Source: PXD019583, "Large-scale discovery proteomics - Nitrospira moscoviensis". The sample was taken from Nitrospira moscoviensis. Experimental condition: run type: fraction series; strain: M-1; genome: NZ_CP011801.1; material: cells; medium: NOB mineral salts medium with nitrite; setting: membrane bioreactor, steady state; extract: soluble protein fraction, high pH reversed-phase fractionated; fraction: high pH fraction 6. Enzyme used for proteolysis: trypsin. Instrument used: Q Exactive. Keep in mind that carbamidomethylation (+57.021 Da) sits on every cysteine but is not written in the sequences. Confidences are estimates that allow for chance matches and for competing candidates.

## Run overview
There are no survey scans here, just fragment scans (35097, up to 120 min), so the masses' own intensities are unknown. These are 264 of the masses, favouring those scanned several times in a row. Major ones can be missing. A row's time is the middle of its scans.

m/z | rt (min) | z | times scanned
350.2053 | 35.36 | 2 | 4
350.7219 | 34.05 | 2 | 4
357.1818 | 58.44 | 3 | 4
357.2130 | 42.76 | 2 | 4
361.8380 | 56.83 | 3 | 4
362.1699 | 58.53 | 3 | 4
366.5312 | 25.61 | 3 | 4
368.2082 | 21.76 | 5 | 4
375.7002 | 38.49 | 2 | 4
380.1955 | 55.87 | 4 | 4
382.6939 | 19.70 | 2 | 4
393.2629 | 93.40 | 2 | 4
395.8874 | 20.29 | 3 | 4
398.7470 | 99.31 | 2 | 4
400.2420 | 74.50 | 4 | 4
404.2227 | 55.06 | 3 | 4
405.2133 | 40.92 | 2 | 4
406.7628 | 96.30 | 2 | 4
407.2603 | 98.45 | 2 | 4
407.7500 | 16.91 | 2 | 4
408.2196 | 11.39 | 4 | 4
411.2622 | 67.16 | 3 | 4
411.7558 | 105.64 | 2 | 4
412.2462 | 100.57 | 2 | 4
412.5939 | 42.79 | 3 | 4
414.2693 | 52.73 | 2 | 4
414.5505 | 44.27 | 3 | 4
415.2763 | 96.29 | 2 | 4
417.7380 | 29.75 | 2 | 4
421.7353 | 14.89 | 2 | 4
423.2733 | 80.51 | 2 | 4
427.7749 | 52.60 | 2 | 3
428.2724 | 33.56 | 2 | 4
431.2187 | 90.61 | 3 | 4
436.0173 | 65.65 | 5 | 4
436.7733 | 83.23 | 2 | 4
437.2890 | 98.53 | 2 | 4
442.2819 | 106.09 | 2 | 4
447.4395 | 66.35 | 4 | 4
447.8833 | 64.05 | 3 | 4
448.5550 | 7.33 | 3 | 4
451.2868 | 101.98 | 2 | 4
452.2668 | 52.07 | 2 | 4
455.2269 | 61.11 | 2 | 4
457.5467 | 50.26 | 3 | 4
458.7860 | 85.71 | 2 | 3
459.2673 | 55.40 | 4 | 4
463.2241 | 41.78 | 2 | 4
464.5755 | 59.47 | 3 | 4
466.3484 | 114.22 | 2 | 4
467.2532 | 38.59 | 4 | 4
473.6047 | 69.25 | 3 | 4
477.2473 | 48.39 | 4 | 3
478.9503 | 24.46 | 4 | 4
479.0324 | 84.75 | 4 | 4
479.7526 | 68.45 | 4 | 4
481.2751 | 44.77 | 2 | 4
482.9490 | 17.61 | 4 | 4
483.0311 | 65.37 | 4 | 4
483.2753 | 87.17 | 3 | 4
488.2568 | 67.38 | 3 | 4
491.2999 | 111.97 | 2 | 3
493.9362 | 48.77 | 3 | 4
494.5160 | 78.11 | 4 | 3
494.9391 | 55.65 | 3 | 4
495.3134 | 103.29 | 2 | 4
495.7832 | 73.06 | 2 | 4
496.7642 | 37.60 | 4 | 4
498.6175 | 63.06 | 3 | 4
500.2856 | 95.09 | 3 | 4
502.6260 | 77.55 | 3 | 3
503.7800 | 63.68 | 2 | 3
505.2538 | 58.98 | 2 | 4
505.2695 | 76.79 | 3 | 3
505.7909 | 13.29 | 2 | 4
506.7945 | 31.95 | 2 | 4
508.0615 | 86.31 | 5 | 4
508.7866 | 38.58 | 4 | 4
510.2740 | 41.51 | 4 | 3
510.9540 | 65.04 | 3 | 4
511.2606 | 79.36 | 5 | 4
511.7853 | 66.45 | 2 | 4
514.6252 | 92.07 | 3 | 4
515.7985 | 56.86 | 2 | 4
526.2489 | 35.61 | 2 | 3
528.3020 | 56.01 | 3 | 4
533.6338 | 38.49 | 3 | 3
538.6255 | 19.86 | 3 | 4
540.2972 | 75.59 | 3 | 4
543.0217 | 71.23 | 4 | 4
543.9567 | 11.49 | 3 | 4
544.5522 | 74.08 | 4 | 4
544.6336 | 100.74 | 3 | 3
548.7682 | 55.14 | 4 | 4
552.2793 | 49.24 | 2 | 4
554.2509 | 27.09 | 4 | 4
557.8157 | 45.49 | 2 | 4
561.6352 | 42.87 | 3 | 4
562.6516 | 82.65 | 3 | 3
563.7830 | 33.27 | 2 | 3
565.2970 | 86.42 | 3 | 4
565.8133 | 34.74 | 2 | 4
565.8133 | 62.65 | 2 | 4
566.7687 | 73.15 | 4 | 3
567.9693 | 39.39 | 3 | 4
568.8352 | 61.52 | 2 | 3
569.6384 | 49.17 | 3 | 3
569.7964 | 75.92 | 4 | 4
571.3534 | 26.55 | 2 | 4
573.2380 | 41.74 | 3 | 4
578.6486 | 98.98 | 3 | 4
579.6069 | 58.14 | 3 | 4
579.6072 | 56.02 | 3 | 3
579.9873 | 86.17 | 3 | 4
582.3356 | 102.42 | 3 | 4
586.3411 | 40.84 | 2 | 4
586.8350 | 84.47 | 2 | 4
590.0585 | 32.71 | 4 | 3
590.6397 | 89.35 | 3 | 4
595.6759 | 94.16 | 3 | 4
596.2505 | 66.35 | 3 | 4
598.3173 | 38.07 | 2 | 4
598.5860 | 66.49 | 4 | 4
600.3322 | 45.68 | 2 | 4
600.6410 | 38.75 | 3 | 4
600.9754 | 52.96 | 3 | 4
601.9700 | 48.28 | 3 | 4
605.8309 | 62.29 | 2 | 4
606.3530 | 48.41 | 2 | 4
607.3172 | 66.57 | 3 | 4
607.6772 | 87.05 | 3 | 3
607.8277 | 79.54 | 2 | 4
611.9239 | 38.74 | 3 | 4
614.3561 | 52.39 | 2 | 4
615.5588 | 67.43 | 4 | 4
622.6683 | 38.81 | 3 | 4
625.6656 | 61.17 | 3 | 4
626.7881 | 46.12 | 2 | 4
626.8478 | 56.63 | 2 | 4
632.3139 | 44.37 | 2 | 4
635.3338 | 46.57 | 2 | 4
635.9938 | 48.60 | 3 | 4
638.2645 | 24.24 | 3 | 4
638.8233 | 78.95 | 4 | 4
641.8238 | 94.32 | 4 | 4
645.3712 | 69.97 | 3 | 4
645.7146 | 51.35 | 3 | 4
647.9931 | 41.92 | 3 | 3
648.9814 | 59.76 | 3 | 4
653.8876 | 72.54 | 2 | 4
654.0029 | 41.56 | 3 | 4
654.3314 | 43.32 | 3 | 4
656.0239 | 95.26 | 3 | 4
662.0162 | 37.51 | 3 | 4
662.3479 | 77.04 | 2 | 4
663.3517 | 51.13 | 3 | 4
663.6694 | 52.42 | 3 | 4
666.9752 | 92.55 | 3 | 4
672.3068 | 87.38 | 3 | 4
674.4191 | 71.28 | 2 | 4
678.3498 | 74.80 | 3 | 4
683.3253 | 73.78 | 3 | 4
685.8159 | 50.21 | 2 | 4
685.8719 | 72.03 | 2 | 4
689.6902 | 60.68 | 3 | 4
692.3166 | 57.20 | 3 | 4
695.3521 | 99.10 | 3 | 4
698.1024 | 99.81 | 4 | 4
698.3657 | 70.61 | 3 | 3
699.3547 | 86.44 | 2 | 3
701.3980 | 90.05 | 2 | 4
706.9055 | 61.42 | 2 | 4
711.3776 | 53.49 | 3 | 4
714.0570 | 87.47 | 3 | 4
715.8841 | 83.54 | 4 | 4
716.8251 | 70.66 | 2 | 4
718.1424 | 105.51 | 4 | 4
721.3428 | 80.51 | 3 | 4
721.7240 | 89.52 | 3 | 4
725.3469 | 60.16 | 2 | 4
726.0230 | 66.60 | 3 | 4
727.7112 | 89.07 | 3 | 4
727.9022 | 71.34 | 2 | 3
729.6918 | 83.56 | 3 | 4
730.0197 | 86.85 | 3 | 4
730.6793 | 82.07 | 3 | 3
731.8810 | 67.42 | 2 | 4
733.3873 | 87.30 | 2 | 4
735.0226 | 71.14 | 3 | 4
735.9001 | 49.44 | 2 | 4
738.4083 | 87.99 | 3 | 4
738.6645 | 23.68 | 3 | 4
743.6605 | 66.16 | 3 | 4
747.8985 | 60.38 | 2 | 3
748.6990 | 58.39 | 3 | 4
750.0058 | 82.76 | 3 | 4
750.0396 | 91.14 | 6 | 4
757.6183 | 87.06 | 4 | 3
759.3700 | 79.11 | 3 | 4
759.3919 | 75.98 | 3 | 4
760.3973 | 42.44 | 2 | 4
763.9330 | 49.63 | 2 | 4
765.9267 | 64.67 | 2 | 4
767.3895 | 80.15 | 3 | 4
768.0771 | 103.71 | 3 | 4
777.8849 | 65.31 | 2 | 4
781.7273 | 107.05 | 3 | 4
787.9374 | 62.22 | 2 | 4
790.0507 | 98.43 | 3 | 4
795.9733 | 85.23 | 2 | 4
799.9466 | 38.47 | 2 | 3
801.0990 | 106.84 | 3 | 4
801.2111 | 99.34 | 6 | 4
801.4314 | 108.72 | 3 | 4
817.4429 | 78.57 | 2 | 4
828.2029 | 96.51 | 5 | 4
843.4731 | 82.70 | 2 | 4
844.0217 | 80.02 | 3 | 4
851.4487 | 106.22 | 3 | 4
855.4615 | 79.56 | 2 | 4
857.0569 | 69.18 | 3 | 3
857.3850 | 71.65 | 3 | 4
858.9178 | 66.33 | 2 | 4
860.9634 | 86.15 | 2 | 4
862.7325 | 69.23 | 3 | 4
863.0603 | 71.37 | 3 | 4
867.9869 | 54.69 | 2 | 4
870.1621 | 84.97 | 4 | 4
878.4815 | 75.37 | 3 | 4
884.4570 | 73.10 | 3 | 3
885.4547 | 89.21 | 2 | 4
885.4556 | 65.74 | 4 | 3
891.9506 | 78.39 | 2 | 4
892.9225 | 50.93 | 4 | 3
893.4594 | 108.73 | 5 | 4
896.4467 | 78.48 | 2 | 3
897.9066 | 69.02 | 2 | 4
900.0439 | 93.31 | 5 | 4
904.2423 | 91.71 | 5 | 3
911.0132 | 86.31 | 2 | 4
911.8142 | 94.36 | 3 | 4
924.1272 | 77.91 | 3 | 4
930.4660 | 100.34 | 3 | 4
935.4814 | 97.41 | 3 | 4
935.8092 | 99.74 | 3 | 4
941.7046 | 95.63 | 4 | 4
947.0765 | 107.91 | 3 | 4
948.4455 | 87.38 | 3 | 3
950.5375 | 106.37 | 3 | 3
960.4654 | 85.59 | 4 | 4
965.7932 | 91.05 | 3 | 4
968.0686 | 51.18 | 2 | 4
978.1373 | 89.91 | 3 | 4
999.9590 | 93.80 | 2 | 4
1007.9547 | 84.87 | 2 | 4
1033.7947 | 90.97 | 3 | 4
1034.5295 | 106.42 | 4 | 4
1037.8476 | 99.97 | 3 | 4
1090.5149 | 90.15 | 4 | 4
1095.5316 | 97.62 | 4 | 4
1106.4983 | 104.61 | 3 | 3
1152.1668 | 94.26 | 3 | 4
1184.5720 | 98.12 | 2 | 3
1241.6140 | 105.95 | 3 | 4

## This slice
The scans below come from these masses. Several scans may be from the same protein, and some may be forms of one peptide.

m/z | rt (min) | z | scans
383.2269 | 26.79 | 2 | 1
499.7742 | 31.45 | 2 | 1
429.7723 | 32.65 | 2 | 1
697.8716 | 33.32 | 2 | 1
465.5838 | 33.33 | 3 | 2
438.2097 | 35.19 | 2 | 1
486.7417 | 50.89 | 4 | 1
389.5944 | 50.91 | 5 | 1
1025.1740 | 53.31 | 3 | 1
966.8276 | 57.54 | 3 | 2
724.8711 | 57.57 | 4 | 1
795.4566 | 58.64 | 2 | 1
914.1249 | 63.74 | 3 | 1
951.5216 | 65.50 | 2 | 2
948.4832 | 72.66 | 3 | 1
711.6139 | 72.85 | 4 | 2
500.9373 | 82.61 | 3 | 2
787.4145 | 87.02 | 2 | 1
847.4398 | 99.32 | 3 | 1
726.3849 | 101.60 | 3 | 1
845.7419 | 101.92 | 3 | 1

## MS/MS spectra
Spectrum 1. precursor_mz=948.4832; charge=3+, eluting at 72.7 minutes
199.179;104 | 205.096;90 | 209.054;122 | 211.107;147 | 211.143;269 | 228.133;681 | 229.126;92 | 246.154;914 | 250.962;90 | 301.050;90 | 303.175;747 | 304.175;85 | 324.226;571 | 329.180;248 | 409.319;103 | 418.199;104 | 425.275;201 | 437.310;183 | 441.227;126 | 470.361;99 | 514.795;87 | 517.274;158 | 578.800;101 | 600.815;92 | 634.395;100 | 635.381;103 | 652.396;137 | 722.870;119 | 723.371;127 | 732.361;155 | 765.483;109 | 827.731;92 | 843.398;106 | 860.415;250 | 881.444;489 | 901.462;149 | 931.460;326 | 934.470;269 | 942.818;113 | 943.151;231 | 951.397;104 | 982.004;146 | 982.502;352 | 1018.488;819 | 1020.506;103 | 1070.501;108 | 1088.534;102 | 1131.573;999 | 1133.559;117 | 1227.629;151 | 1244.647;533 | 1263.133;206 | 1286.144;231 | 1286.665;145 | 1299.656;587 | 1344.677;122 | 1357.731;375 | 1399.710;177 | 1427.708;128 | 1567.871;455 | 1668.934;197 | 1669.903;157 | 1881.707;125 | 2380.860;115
Peak identities:
| m/z | ion |
|---|---|
| 205.096 | b2 |
| 229.126 | y2-NH3 |
| 246.154 | y2 |
| 441.227 | y9^2 |
| 578.800 | b10^2 |
| 600.815 | y11^2 |
| 652.396 | b6-H2O |
| 722.870 | y13^2 |
| 723.371 | y13^2 isotope |
| 881.444 | y9 |
| 942.818 | prec-NH3^3 |
| 943.151 | prec-NH3^3 isotope |
| 982.004 | b17^2 |
| 1020.506 | y10-NH3 |
| 1227.629 | b11 |
| 1299.656 | b24^2 |
| 1399.710 | b13 |
| 1427.708 | y13-NH3 |
Sequence: FGVPIRDEELAATPFYRPPAGSPEAR (confidence 0.90)
From: Pyruvate dehydrogenase E1 component (pdhA, A0A0K2GIK6)

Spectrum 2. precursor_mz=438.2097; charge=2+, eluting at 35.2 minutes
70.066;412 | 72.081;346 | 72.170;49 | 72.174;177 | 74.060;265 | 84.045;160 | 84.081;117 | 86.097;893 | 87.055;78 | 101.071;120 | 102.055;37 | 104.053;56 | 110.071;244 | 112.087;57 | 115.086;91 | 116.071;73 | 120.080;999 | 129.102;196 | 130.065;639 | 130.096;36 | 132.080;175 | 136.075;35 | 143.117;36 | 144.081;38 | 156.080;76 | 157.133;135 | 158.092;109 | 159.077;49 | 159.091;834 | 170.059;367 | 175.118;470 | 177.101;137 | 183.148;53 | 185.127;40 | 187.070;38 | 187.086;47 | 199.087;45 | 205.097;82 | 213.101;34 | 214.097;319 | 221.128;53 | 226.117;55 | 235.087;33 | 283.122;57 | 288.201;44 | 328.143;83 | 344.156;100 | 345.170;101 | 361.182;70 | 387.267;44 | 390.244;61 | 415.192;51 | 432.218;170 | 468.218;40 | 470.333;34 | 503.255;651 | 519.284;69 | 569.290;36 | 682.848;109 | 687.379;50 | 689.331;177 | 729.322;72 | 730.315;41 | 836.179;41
Peak identities:
| m/z | ion |
|---|---|
| 84.045 | immonium E-H2O |
| 102.055 | immonium E |
| 112.087 | immonium R-NH3 |
| 158.092 | y1-NH3 |
| 159.091 | immonium W |
| 175.118 | y1 |
| 344.156 | y3-NH3 |
| 345.170 | y6^2 |
| 361.182 | y3 |
| 415.192 | y4-NH3 |
| 432.218 | y4 |
| 503.255 | y5 |
| 689.331 | y6 |
Sequence: WWAAGER (confidence 0.99)
From: aldehyde dehydrogenase (NAD(+)) (NITMOv2_4411, A0A0K2GIL8)

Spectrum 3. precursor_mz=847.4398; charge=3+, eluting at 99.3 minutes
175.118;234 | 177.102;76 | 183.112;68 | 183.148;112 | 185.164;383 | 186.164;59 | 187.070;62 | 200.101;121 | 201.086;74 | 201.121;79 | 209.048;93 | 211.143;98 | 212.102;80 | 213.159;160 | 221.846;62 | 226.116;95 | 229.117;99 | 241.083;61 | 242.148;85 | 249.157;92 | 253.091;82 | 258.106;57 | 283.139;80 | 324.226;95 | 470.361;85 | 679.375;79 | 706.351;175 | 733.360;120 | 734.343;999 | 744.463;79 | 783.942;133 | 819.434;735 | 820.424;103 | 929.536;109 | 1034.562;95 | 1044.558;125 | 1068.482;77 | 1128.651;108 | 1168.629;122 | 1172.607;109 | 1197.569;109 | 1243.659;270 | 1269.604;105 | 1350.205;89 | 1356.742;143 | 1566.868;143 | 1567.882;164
Peak identities:
| m/z | ion |
|---|---|
| 175.118 | y1 |
| 185.164 | a2 |
| 213.159 | b2 |
| 324.226 | int. PLL |
| 783.942 | y14^2 |
| 929.536 | y8 |
| 1044.558 | y9 |
| 1172.607 | y10 |
| 1243.659 | y11 |
| 1356.742 | y12 |
| 1566.868 | y14 |
| 1567.882 | y14 isotope |
Sequence: VIWGSEWDPLLAQDDEGLLVKR picked at isotope +1 (confidence 0.90)
From: Pyruvate dehydrogenase E1 component (pdhA, A0A0K2GIK6)

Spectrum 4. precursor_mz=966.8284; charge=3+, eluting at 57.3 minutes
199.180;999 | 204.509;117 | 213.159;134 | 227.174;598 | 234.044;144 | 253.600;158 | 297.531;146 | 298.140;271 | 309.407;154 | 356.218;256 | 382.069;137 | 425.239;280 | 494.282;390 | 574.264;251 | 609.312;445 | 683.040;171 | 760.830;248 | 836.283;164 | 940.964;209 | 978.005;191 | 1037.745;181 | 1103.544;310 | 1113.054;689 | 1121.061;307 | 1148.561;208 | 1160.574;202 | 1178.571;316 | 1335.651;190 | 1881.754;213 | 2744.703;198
Peak identities:
| m/z | ion |
|---|---|
| 199.180 | a2 |
| 227.174 | b2 |
| 356.218 | b3 |
| 425.239 | b4-H2O |
| 494.282 | y3 |
| 609.312 | y4 |
| 1121.061 | y20^2 |
| 1335.651 | y24^2 |
Sequence: LIESVNPATGQPIAAVRPCTPDDYRR picked at isotope +2 (confidence 0.60)
From: aldehyde dehydrogenase (NAD(+)) (NITMOv2_4411, A0A0K2GIL8), if the peptide is right

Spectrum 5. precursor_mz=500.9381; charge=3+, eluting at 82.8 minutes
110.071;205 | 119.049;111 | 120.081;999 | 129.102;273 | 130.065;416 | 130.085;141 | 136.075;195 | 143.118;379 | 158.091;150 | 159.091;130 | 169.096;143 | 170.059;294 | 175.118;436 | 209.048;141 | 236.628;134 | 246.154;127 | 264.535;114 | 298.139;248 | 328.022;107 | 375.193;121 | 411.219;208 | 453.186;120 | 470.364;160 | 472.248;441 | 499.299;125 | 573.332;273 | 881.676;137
Peak identities:
| m/z | ion |
|---|---|
| 120.081 | immonium F |
| 143.118 | a2 |
| 158.091 | y1-NH3 |
| 169.096 | int. PA |
| 175.118 | y1 |
| 236.628 | y4^2 |
| 246.154 | y2 |
| 298.139 | int. PAE |
| 375.193 | y3 |
| 411.219 | int. LPAE |
| 472.248 | y4 |
Sequence: GLPAEILTSFPEAR (confidence 0.85)
From: Putative tRNA (cytidine(34)-2'-O)-methyltransferase (yibK, A0A0K2GBG5)

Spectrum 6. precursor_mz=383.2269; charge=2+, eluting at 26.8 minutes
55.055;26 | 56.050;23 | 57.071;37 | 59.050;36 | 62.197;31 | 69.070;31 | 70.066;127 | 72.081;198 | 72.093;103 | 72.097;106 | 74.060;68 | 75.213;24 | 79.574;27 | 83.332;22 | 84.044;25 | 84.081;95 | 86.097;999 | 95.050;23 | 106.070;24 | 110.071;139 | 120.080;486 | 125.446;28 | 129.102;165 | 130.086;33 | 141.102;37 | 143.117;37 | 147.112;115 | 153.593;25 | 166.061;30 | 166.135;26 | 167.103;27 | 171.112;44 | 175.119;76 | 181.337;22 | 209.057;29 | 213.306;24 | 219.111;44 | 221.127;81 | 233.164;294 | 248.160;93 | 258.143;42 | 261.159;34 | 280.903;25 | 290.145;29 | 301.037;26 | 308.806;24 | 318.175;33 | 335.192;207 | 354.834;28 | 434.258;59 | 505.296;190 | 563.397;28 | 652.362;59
Peak identities:
| m/z | ion |
|---|---|
| 72.081 | immonium V |
| 74.060 | immonium T |
| 84.081 | immonium K-NH3 |
| 86.097 | immonium L/I |
| 120.080 | immonium F |
| 129.102 | y1-H2O |
| 130.086 | y1-NH3 |
| 143.117 | int. AV-CO |
| 147.112 | y1 |
| 171.112 | int. AV |
| 219.111 | int. FA |
| 233.164 | a2 |
| 248.160 | y2 |
| 258.143 | int. AVS |
| 261.159 | b2 |
| 318.175 | y6-NH3^2 |
| 335.192 | y3 |
| 434.258 | y4 |
| 505.296 | y5 |
| 652.362 | y6 |
Sequence: LFAVSTK (confidence 0.99)
From: Putative tRNA (cytidine(34)-2'-O)-methyltransferase (yibK, A0A0K2GBG5)

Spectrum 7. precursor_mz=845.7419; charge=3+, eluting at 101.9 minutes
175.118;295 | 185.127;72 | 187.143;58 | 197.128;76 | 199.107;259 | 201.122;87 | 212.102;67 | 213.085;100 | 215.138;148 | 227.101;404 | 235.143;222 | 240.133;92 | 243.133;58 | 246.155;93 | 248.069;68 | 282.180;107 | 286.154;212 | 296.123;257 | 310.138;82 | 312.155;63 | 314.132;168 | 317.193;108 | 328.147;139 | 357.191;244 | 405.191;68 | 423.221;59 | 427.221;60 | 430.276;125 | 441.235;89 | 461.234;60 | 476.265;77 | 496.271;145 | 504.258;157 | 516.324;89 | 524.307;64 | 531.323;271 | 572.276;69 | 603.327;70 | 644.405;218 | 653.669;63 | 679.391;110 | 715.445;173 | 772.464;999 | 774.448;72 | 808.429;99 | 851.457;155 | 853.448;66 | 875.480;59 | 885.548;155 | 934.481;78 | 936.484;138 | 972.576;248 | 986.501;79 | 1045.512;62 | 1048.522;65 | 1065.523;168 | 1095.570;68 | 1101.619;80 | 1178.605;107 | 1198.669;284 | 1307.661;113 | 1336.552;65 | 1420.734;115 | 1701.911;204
Peak identities:
| m/z | ion |
|---|---|
| 175.118 | y1 |
| 185.127 | int. AL |
| 187.143 | int. LT-CO |
| 197.128 | int. LT-H2O |
| 199.107 | int. EP-CO |
| 201.122 | int. SL |
| 215.138 | int. LT |
| 227.101 | int. EP |
| 246.155 | y2 |
| 286.154 | b2 |
| 296.123 | int. PES-H2O |
| 314.132 | int. PES |
| 317.193 | y3 |
| 357.191 | b3 |
| 405.191 | int. WAF |
| 430.276 | y4 |
| 476.265 | a4 |
| 504.258 | b4 |
| 531.323 | y5 |
| 603.327 | b5 |
| 644.405 | y6 |
| 715.445 | y7 |
| 772.464 | y8 |
| 885.548 | y9 |
| 972.576 | y10 |
| 1101.619 | y11 |
| 1198.669 | y12 |
| 1336.552 | b12 |
Sequence: VWAFVGDGEMDEPESLGALTLAAR picked at isotope +1 (confidence 0.99)
From: Pyruvate dehydrogenase E1 component (pdhA, A0A0K2GIK6)

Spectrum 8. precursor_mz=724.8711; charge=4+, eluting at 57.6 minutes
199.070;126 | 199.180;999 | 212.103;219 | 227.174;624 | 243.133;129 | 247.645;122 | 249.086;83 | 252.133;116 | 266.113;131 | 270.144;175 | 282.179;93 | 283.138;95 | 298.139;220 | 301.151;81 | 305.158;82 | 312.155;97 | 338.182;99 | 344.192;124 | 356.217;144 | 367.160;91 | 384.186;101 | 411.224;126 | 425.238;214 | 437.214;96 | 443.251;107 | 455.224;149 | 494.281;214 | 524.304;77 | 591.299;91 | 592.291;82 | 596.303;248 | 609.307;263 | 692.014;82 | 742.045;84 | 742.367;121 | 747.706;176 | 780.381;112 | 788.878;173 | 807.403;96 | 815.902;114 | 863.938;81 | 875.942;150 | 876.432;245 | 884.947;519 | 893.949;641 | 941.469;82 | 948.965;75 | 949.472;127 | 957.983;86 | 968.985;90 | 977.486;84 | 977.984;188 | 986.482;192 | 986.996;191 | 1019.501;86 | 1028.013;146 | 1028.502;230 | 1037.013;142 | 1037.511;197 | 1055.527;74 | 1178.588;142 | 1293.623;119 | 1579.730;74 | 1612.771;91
Peak identities:
| m/z | ion |
|---|---|
| 199.180 | a2 |
| 212.103 | int. NP |
| 227.174 | b2 |
| 243.133 | int. IE |
| 247.645 | y3^2 |
| 252.133 | int. PAT-H2O |
| 270.144 | int. PAT |
| 282.179 | int. PIA |
| 283.138 | int. NPA |
| 301.151 | int. SVN |
| 305.158 | y4^2 |
| 356.217 | b3 |
| 384.186 | int. NPAT |
| 425.238 | b4-H2O |
| 443.251 | b4 |
| 455.224 | int. PATGQ |
| 494.281 | y3 |
| 524.304 | b5-H2O |
| 591.299 | y4-H2O |
| 596.303 | y15^3 |
| 609.307 | y4 |
| 747.706 | y20^3 |
| 788.878 | y13^2 |
| 884.947 | y15-H2O^2 |
| 893.949 | y15^2 |
| 948.965 | y16-H2O^2 |
| 949.472 | y16-NH3^2 |
| 957.983 | y16^2 |
| 977.486 | y17-H2O^2 |
| 977.984 | y17-NH3^2 |
| 986.482 | y17^2 |
| 1028.013 | y18-H2O^2 |
| 1028.502 | y18-NH3^2 |
| 1037.013 | y18^2 |
| 1037.511 | y18^2 isotope |
Sequence: LIESVNPATGQPIAAVRPCTPDDYRR (confidence 0.90)
From: aldehyde dehydrogenase (NAD(+)) (NITMOv2_4411, A0A0K2GIL8)

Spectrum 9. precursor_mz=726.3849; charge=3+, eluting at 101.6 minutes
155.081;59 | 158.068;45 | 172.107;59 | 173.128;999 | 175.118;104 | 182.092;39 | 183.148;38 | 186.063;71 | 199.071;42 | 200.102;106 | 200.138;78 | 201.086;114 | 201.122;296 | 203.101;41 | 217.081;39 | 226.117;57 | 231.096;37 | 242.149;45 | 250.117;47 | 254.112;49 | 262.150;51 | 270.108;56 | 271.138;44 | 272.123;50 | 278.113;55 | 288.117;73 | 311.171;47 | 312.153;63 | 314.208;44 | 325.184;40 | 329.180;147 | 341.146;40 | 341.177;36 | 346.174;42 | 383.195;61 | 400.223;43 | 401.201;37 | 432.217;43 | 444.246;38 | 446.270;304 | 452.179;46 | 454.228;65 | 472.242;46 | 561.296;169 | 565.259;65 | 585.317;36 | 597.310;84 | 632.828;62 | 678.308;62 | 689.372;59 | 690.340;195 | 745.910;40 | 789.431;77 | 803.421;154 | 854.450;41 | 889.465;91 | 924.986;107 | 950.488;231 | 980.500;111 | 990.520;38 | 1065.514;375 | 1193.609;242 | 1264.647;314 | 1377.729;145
Peak identities:
| m/z | ion |
|---|---|
| 172.107 | int. QA-CO |
| 173.128 | a2 |
| 175.118 | y1 |
| 199.071 | int. ES-H2O |
| 200.102 | int. QA |
| 200.138 | int. AK |
| 201.086 | int. AE |
| 201.122 | b2 |
| 217.081 | int. ES |
| 242.149 | int. LQ |
| 254.112 | int. AAE-H2O |
| 262.150 | y2 |
| 270.108 | int. AES-H2O |
| 271.138 | int. QAA |
| 272.123 | int. AAE |
| 288.117 | int. AES |
| 311.171 | b3-H2O |
| 312.153 | b3-NH3 |
| 314.208 | int. SLL |
| 329.180 | b3 |
| 383.195 | b4-NH3 |
| 401.201 | int. AESL |
| 446.270 | y4 |
| 454.228 | b5-NH3 |
| 561.296 | y5 |
| 597.310 | y10^2 |
| 632.828 | y11^2 |
| 689.372 | y12^2 |
| 690.340 | y6 |
| 745.910 | y13^2 |
| 789.431 | y14^2 |
| 803.421 | y7 |
| 889.465 | y16^2 |
| 924.986 | y17^2 |
| 950.488 | y8 |
| 980.500 | y18-NH3^2 |
| 1065.514 | y9 |
| 1193.609 | y10 |
| 1264.647 | y11 |
| 1377.729 | y12 |
Sequence: SLQAAESLLAKDFLEDALSR (confidence 0.99)
From: HEPN domain-containing protein (NITMOv2_0577, A0A0K2G7T1)

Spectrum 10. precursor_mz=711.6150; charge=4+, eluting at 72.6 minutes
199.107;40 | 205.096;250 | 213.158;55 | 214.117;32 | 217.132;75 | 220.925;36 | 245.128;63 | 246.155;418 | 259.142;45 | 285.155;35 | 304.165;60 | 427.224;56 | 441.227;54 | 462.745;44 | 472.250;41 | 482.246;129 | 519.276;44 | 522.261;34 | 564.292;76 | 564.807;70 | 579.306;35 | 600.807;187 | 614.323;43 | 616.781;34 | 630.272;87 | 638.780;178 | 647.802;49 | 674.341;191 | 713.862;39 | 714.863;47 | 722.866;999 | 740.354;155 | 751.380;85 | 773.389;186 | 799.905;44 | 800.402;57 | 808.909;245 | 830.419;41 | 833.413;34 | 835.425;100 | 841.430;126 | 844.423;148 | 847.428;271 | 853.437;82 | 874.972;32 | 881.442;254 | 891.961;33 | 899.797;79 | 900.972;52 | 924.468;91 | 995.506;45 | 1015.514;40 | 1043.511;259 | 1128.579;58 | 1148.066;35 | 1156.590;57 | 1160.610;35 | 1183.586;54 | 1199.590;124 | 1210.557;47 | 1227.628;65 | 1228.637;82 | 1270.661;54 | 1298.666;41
Same neutral mass as scan 1, in a different charge state and at about the same time. Recurring here: scan 1's b2, b11, y2, y9, y9^2, y11^2 and y13^2.
Peak identities:
| m/z | ion |
|---|---|
| 199.107 | int. TP |
| 205.096 | b2 |
| 217.132 | int. PF-CO |
| 245.128 | int. PF |
| 246.155 | y2 |
| 304.165 | b3 |
| 441.227 | y9^2 |
| 472.250 | y4 |
| 482.246 | y13^3 |
| 519.276 | y10^2 |
| 522.261 | b9^2 |
| 564.292 | int. PFYR |
| 600.807 | y11^2 |
| 614.323 | b11^2 |
| 674.341 | y12^2 |
| 713.862 | y13-H2O^2 |
| 722.866 | y13^2 |
| 740.354 | int. PIRDEE |
| 773.389 | y14^2 |
| 799.905 | y15-H2O^2 |
| 800.402 | y15-NH3^2 |
| 808.909 | y15^2 |
| 835.425 | y16-H2O^2 |
| 844.423 | y16^2 |
| 847.428 | y23^3 |
| 881.442 | y9 |
| 891.961 | y17-H2O^2 |
| 900.972 | y17^2 |
| 1015.514 | a9 |
| 1043.511 | b9 |
| 1156.590 | b10 |
| 1183.586 | y11-NH3 |
| 1227.628 | b11 |
| 1228.637 | b11 isotope |
| 1298.666 | b12 |
Sequence: FGVPIRDEELAATPFYRPPAGSPEAR (confidence 0.99)
From: Pyruvate dehydrogenase E1 component (pdhA, A0A0K2GIK6)

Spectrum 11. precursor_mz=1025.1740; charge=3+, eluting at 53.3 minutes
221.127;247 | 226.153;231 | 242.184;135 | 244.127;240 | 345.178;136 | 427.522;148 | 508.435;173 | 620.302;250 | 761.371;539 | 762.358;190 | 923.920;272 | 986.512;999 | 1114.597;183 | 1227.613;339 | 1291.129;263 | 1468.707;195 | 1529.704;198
Peak identities: no ion series assigned
Sequence: none found

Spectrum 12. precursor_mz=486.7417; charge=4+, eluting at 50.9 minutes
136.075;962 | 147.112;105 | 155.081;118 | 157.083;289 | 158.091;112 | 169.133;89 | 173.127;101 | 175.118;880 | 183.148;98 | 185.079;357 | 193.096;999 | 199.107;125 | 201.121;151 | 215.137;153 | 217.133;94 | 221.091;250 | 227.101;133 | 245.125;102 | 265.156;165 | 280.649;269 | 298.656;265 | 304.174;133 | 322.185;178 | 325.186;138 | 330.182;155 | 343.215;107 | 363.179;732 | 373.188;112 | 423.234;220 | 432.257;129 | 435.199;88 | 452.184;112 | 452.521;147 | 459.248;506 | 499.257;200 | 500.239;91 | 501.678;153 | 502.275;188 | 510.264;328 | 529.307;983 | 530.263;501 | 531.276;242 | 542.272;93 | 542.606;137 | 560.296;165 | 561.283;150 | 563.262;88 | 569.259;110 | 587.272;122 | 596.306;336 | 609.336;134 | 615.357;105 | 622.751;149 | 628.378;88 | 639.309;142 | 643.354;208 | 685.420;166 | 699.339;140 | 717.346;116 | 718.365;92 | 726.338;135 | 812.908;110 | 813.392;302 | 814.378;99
Peak identities:
| m/z | ion |
|---|---|
| 136.075 | immonium Y |
| 158.091 | y1-NH3 |
| 175.118 | y1 |
| 193.096 | a2 |
| 221.091 | b2 |
| 298.656 | y4^2 |
| 304.174 | y2-H2O |
| 322.185 | y2 |
| 459.248 | y3 |
| 499.257 | y12^3 |
| 542.272 | y13^3 |
| 542.606 | y13^3 isotope |
| 596.306 | y4 |
| 812.908 | y13^2 |
Sequence: GYVEGRFPEEALHHFR (confidence 0.90)
From: Pyruvate dehydrogenase E1 component (pdhA, A0A0K2GIK6)

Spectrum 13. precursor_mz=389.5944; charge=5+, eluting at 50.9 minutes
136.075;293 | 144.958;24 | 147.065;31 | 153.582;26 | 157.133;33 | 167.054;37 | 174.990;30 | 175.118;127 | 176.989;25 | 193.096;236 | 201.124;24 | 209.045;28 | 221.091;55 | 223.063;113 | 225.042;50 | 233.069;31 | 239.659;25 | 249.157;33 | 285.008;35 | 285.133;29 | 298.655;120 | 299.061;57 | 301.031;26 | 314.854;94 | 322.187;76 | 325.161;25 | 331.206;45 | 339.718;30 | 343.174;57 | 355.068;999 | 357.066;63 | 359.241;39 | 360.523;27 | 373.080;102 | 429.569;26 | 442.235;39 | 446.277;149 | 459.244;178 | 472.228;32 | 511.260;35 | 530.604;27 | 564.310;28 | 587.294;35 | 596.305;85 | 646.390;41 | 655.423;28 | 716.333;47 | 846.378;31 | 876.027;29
Same neutral mass as scan 12, in a different charge state and at about the same time. The peaks in common include that scan's b2, y1, y2, y3, y4 and y4^2.
Peak identities:
| m/z | ion |
|---|---|
| 136.075 | immonium Y |
| 175.118 | y1 |
| 193.096 | a2 |
| 221.091 | b2 |
| 298.655 | y4^2 |
| 322.187 | y2 |
| 459.244 | y3 |
| 596.305 | y4 |
Sequence: GYVEGRFPEEALHHFR (confidence 0.90)
From: Pyruvate dehydrogenase E1 component (pdhA, A0A0K2GIK6)

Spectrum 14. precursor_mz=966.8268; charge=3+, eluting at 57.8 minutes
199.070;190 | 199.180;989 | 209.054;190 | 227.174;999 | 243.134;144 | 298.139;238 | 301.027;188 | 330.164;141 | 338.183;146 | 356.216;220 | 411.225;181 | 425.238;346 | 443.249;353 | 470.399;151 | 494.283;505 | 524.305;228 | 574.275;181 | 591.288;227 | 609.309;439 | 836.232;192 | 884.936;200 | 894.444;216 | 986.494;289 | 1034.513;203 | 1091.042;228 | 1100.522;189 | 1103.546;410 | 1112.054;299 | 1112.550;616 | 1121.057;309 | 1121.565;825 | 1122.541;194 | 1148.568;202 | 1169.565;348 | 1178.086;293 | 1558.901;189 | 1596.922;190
Peak identities:
| m/z | ion |
|---|---|
| 199.180 | a2 |
| 227.174 | b2 |
| 243.134 | int. IE |
| 330.164 | int. IES |
| 356.216 | b3 |
| 425.238 | b4-H2O |
| 443.249 | b4 |
| 494.283 | y3 |
| 524.305 | b5-H2O |
| 609.309 | y4 |
| 884.936 | y15-H2O^2 |
| 986.494 | y17^2 |
| 1112.054 | y20-H2O^2 |
| 1112.550 | y20-NH3^2 |
| 1121.057 | y20^2 |
| 1121.565 | y20^2 isotope |
| 1169.565 | y21-NH3^2 |
| 1178.086 | y21^2 |
Sequence: LIESVNPATGQPIAAVRPCTPDDYRR picked at isotope +2 (confidence 0.90)
From: aldehyde dehydrogenase (NAD(+)) (NITMOv2_4411, A0A0K2GIL8)

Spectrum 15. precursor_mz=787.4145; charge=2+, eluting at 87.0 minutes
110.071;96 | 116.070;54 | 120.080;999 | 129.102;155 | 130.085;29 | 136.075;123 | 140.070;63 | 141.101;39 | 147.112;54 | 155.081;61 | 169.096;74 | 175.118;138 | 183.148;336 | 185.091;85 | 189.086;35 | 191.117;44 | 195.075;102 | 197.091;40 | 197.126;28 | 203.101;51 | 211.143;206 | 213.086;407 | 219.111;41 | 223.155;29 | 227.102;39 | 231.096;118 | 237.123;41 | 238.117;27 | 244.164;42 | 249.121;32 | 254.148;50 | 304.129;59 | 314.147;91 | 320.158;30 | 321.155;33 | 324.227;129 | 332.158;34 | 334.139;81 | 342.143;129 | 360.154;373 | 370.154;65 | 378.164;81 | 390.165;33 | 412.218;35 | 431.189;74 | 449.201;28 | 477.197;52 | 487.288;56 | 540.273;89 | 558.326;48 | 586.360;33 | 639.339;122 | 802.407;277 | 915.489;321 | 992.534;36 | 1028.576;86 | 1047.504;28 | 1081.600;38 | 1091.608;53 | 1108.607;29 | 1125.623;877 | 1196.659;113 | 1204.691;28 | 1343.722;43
Peak identities:
| m/z | ion |
|---|---|
| 120.080 | immonium F |
| 136.075 | immonium Y |
| 141.101 | int. AP-CO |
| 169.096 | int. AP |
| 175.118 | y1 |
| 183.148 | int. PI-CO |
| 191.117 | int. FA-CO |
| 203.101 | a2 |
| 211.143 | int. PI |
| 213.086 | b2-H2O |
| 219.111 | int. FA |
| 231.096 | b2 |
| 249.121 | int. TF |
| 320.158 | int. TFA |
| 321.155 | y2-NH3 |
| 324.227 | int. PIL |
| 360.154 | b3-H2O |
| 378.164 | b3 |
| 431.189 | b4-H2O |
| 449.201 | b4 |
| 487.288 | int. PILY |
| 540.273 | y4 |
| 586.360 | int. PILYV |
| 639.339 | y5 |
| 802.407 | y6 |
| 915.489 | y7 |
| 1028.576 | y8 |
| 1108.607 | y9-NH3 |
| 1125.623 | y9 |
| 1196.659 | y10 |
| 1343.722 | y11 |
Sequence: ETFAPILYVTTYR (confidence 0.99)
From: aldehyde dehydrogenase (NAD(+)) (NITMOv2_4411, A0A0K2GIL8)

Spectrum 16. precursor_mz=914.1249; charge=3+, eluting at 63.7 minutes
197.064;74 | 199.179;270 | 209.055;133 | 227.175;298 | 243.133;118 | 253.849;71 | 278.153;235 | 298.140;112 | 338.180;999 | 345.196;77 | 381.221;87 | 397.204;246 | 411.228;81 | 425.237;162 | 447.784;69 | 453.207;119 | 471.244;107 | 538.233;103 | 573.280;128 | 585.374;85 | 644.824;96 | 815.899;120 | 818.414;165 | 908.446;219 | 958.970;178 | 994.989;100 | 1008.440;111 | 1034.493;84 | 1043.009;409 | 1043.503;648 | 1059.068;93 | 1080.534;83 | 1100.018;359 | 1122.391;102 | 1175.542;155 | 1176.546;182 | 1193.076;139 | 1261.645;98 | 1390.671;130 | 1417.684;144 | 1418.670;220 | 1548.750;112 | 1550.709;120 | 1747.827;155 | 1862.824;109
Compared with scan 8, the neutral mass is about 156.10 Da lighter. Recurring here: scan 8's b2. Shifted by that mass, divided by the ion's charge: scan 8's y3 to 338.180 (y2 here), y4 to 453.207 (y3 here), y15^2 to 815.899 (y14^2 here), y17^2 to 908.446 (y16^2 here), y18^2 to 958.970 (y17^2 here).
Peak identities:
| m/z | ion |
|---|---|
| 199.179 | a2 |
| 227.175 | b2 |
| 243.133 | int. IE |
| 338.180 | y2 |
| 425.237 | b4-H2O |
| 453.207 | y3 |
| 815.899 | y14^2 |
| 908.446 | y16^2 |
| 958.970 | y17^2 |
| 1034.493 | y19-NH3^2 |
| 1043.009 | y19^2 |
| 1043.503 | y19^2 isotope |
| 1100.018 | y20^2 |
| 1193.076 | y22^2 |
Sequence: LIESVNPATGQPIAAVRPCTPDDYR (confidence 0.90)
From: aldehyde dehydrogenase (NAD(+)) (NITMOv2_4411, A0A0K2GIL8)

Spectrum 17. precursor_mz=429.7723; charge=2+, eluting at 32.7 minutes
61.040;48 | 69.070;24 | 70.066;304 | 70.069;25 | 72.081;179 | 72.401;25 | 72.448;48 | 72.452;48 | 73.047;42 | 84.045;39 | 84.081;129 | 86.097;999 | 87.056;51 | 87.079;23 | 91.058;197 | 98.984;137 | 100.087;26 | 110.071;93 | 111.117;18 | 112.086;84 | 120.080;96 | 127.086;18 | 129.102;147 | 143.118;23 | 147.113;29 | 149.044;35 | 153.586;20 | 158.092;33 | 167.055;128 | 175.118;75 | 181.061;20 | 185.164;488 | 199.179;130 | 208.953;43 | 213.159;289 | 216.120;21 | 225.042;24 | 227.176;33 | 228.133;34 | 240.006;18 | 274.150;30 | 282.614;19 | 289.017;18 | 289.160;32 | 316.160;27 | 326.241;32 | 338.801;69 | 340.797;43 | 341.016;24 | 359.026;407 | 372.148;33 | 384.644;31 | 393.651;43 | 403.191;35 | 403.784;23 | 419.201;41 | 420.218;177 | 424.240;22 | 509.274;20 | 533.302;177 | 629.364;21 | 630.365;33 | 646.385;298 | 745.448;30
Peak identities:
| m/z | ion |
|---|---|
| 72.081 | immonium V |
| 86.097 | immonium L/I |
| 112.086 | immonium R-NH3 |
| 158.092 | y1-NH3 |
| 175.118 | y1 |
| 185.164 | a2 |
| 199.179 | int. IL-CO |
| 213.159 | b2 |
| 227.176 | int. IL |
| 316.160 | y3-NH3 |
| 326.241 | b3 |
| 403.191 | y4-NH3 |
| 420.218 | y4 |
| 533.302 | y5 |
| 629.364 | y6-NH3 |
| 646.385 | y6 |
| 745.448 | y7 |
Sequence: IVILSGTR (confidence 0.99)
From: Pyruvate kinase (pykA, A0A0K2GA77)

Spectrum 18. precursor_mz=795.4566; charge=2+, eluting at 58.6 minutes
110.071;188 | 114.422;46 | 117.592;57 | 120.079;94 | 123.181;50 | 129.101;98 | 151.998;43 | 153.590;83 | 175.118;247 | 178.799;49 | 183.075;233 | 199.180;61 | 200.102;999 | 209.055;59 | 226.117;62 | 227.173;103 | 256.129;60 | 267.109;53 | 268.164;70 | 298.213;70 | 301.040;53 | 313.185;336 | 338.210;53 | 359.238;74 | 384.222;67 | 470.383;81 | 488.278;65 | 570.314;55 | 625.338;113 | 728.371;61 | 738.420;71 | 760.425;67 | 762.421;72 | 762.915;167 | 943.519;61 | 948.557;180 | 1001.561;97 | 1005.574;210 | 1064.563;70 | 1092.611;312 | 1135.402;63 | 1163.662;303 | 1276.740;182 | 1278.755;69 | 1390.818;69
Peak identities:
| m/z | ion |
|---|---|
| 110.071 | immonium H |
| 175.118 | y1 |
| 183.075 | b2-NH3 |
| 199.180 | int. IL-CO |
| 200.102 | b2 |
| 227.173 | int. IL |
| 267.109 | int. HE |
| 268.164 | int. GPL |
| 298.213 | int. ILA |
| 313.185 | b3 |
| 359.238 | y3 |
| 488.278 | y4 |
| 625.338 | y5 |
| 948.557 | y8 |
| 1005.574 | y9 |
| 1092.611 | y10 |
| 1276.740 | y12 |
Sequence: AQILASGPLIHEALR picked at isotope +1 (confidence 0.99)
From: Pyruvate dehydrogenase E1 component (pdhA, A0A0K2GIK6)

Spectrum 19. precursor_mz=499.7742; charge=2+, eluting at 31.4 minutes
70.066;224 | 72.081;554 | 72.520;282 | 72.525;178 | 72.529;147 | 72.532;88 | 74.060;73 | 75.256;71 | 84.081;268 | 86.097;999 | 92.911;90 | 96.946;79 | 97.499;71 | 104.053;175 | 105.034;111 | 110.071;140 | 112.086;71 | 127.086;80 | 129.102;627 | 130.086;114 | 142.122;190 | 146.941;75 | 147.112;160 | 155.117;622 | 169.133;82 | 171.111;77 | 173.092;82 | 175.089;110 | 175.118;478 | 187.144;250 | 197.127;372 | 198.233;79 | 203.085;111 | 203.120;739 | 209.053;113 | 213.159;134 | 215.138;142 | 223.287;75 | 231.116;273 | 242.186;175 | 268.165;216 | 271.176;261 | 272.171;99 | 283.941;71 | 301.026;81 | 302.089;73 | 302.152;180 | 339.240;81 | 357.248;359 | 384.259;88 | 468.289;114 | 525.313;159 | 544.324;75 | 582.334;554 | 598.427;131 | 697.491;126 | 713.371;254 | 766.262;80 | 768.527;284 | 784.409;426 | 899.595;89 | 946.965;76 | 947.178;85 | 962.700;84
Peak identities:
| m/z | ion |
|---|---|
| 70.066 | immonium P |
| 72.081 | immonium V |
| 74.060 | immonium T |
| 86.097 | immonium L/I |
| 104.053 | immonium M |
| 112.086 | immonium R-NH3 |
| 175.118 | y1 |
| 187.144 | a2 |
| 197.127 | b2-H2O |
| 215.138 | b2 |
| 268.165 | b3-H2O |
| 272.171 | y2 |
| 468.289 | y4 |
| 525.313 | y5 |
| 582.334 | y6 |
| 713.371 | y7 |
| 784.409 | y8 |
Sequence: LTAMGGPVPR (confidence 0.99)
From: Pyruvate dehydrogenase E1 component (pdhA, A0A0K2GIK6)
Further peaks fit a co-eluting peptide: VMAVLKPLK [z=2] - y1 147.112, b2 231.116, b3 302.152, y3 357.248, y5 598.427, y6 697.491, y7 768.527

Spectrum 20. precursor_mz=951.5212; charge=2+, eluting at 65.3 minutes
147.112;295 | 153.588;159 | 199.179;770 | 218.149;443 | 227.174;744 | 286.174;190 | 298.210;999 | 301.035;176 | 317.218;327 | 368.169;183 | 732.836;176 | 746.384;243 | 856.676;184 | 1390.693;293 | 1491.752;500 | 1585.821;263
Peak identities:
| m/z | ion |
|---|---|
| 147.112 | y1 |
| 199.179 | a2 |
| 218.149 | y2 |
| 227.174 | b2 |
| 286.174 | int. AIT |
| 298.210 | b3 |
| 317.218 | y3 |
| 746.384 | y14^2 |
| 1390.693 | y13 |
| 1491.752 | y14 |
| 1585.821 | b15 |
Sequence: IIAITGAQGDRNFLDVAK (confidence 0.90)
From: Response regulator, CheY like (NITMOv2_2436, A0A0K2GDA1)

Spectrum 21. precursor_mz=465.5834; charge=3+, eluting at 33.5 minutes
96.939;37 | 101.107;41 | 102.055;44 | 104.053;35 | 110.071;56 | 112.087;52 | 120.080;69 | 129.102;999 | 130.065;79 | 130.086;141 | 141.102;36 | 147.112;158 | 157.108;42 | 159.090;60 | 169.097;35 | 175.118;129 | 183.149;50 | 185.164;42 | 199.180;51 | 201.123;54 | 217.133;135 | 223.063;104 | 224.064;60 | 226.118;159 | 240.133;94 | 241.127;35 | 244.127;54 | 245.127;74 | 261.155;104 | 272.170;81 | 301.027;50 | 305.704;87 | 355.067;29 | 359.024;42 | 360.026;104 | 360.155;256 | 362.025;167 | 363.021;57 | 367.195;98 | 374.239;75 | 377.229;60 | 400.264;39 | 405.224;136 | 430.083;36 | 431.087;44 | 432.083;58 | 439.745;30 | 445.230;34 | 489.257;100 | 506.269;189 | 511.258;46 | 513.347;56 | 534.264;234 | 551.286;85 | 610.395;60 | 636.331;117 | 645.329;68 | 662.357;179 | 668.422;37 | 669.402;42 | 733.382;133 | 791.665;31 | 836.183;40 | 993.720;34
Peak identities:
| m/z | ion |
|---|---|
| 101.107 | immonium K |
| 102.055 | immonium E |
| 112.087 | immonium R-NH3 |
| 120.080 | immonium F |
| 129.102 | y1-H2O |
| 130.086 | y1-NH3 |
| 147.112 | y1 |
| 241.127 | b2-NH3 |
| 244.127 | y2-NH3 |
| 261.155 | y2 |
| 360.155 | int. PFD |
| 367.195 | y6^2 |
| 374.239 | y3 |
| 377.229 | a3 |
| 405.224 | b3 |
| 445.230 | b7-NH3^2 |
| 489.257 | y4 |
| 506.269 | a4 |
| 511.258 | b8^2 |
| 534.264 | b4 |
| 636.331 | y5 |
| 645.329 | b5-NH3 |
| 662.357 | b5 |
| 733.382 | y6 |
Sequence: RTFEKPFDLNK (confidence 0.99)
From: Response regulator, CheY like (NITMOv2_2436, A0A0K2GDA1)

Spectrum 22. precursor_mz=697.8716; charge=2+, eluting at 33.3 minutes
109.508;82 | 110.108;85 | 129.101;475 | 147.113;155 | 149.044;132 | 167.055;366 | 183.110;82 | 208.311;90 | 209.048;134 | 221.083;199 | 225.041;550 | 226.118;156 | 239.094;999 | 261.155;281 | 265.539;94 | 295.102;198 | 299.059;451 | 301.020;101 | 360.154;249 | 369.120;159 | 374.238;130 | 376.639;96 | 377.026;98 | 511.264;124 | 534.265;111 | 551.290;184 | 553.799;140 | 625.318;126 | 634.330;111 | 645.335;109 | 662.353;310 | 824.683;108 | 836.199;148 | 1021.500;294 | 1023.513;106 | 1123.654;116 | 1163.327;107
The same neutral mass as scan 21, at another charge and at about the same time. The peaks in common include scan 21's b4, b5, b8^2, y1, y2 and y3.
Peak identities:
| m/z | ion |
|---|---|
| 129.101 | y1-H2O |
| 147.113 | y1 |
| 261.155 | y2 |
| 360.154 | int. PFD |
| 374.238 | y3 |
| 511.264 | b8^2 |
| 534.265 | b4 |
| 645.335 | b5-NH3 |
| 662.353 | b5 |
| 1021.500 | b8 |
Sequence: RTFEKPFDLNK (confidence 0.99)
From: Response regulator, CheY like (NITMOv2_2436, A0A0K2GDA1)

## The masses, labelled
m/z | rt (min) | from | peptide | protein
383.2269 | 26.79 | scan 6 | LFAVSTK | yibK
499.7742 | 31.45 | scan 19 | LTAMGGPVPR | pdhA
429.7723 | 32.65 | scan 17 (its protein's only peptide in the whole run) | IVILSGTR | pykA (rests on one peptide)
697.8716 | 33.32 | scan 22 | RTFEKPFDLNK | Response regulator, CheY like (A0A0K2GDA1)
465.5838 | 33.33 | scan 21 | RTFEKPFDLNK | Response regulator, CheY like (A0A0K2GDA1)
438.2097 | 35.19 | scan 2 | WWAAGER | aldehyde dehydrogenase (NAD(+)) (A0A0K2GIL8)
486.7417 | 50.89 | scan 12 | GYVEGRFPEEALHHFR | pdhA
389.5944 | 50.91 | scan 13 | GYVEGRFPEEALHHFR | pdhA
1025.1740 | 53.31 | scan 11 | unknown | -
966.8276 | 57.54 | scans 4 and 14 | LIESVNPATGQPIAAVRPCTPDDYRR picked at isotope +2 | aldehyde dehydrogenase (NAD(+)) (A0A0K2GIL8)
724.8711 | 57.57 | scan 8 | LIESVNPATGQPIAAVRPCTPDDYRR | aldehyde dehydrogenase (NAD(+)) (A0A0K2GIL8)
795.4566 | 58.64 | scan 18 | AQILASGPLIHEALR picked at isotope +1 | pdhA
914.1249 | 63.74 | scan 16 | LIESVNPATGQPIAAVRPCTPDDYR | aldehyde dehydrogenase (NAD(+)) (A0A0K2GIL8)
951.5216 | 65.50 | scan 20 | IIAITGAQGDRNFLDVAK | Response regulator, CheY like (A0A0K2GDA1)
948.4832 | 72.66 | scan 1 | FGVPIRDEELAATPFYRPPAGSPEAR | pdhA
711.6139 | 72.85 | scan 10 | FGVPIRDEELAATPFYRPPAGSPEAR | pdhA
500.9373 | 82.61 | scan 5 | GLPAEILTSFPEAR | yibK
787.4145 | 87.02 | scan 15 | ETFAPILYVTTYR | aldehyde dehydrogenase (NAD(+)) (A0A0K2GIL8)
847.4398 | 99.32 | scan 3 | VIWGSEWDPLLAQDDEGLLVKR picked at isotope +1 | pdhA
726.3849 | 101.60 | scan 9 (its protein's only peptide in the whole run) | SLQAAESLLAKDFLEDALSR | HEPN domain-containing protein (A0A0K2G7T1) (rests on one peptide)
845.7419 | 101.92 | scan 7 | VWAFVGDGEMDEPESLGALTLAAR picked at isotope +1 | pdhA

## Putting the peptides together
- Scans 1, 3, 7, 10, 12, 13, 18 and 19: 6 peptides of Pyruvate dehydrogenase E1 component (pdhA, A0A0K2GIK6). These scans cover residues 155-170, 229-252, 297-318, 429-454, 460-469 and 731-745 of its 893 residues.
- Scans 2, 8, 14, 15 and 16: 4 peptides of aldehyde dehydrogenase (NAD(+)) (NITMOv2_4411, A0A0K2GIL8). These scans cover residues 25-31, 34-59 and 395-407 of its 508 residues. Scan 4 may belong here too.
- Scans 5 and 6: 2 peptides of Putative tRNA (cytidine(34)-2'-O)-methyltransferase (yibK, A0A0K2GBG5). These scans cover residues 75-81 and 105-118 of its 154 residues.
- Scans 20, 21 and 22: 2 peptides of Response regulator, CheY like (NITMOv2_2436, A0A0K2GDA1). These scans cover residues 76-93 and 99-109 of its 120 residues.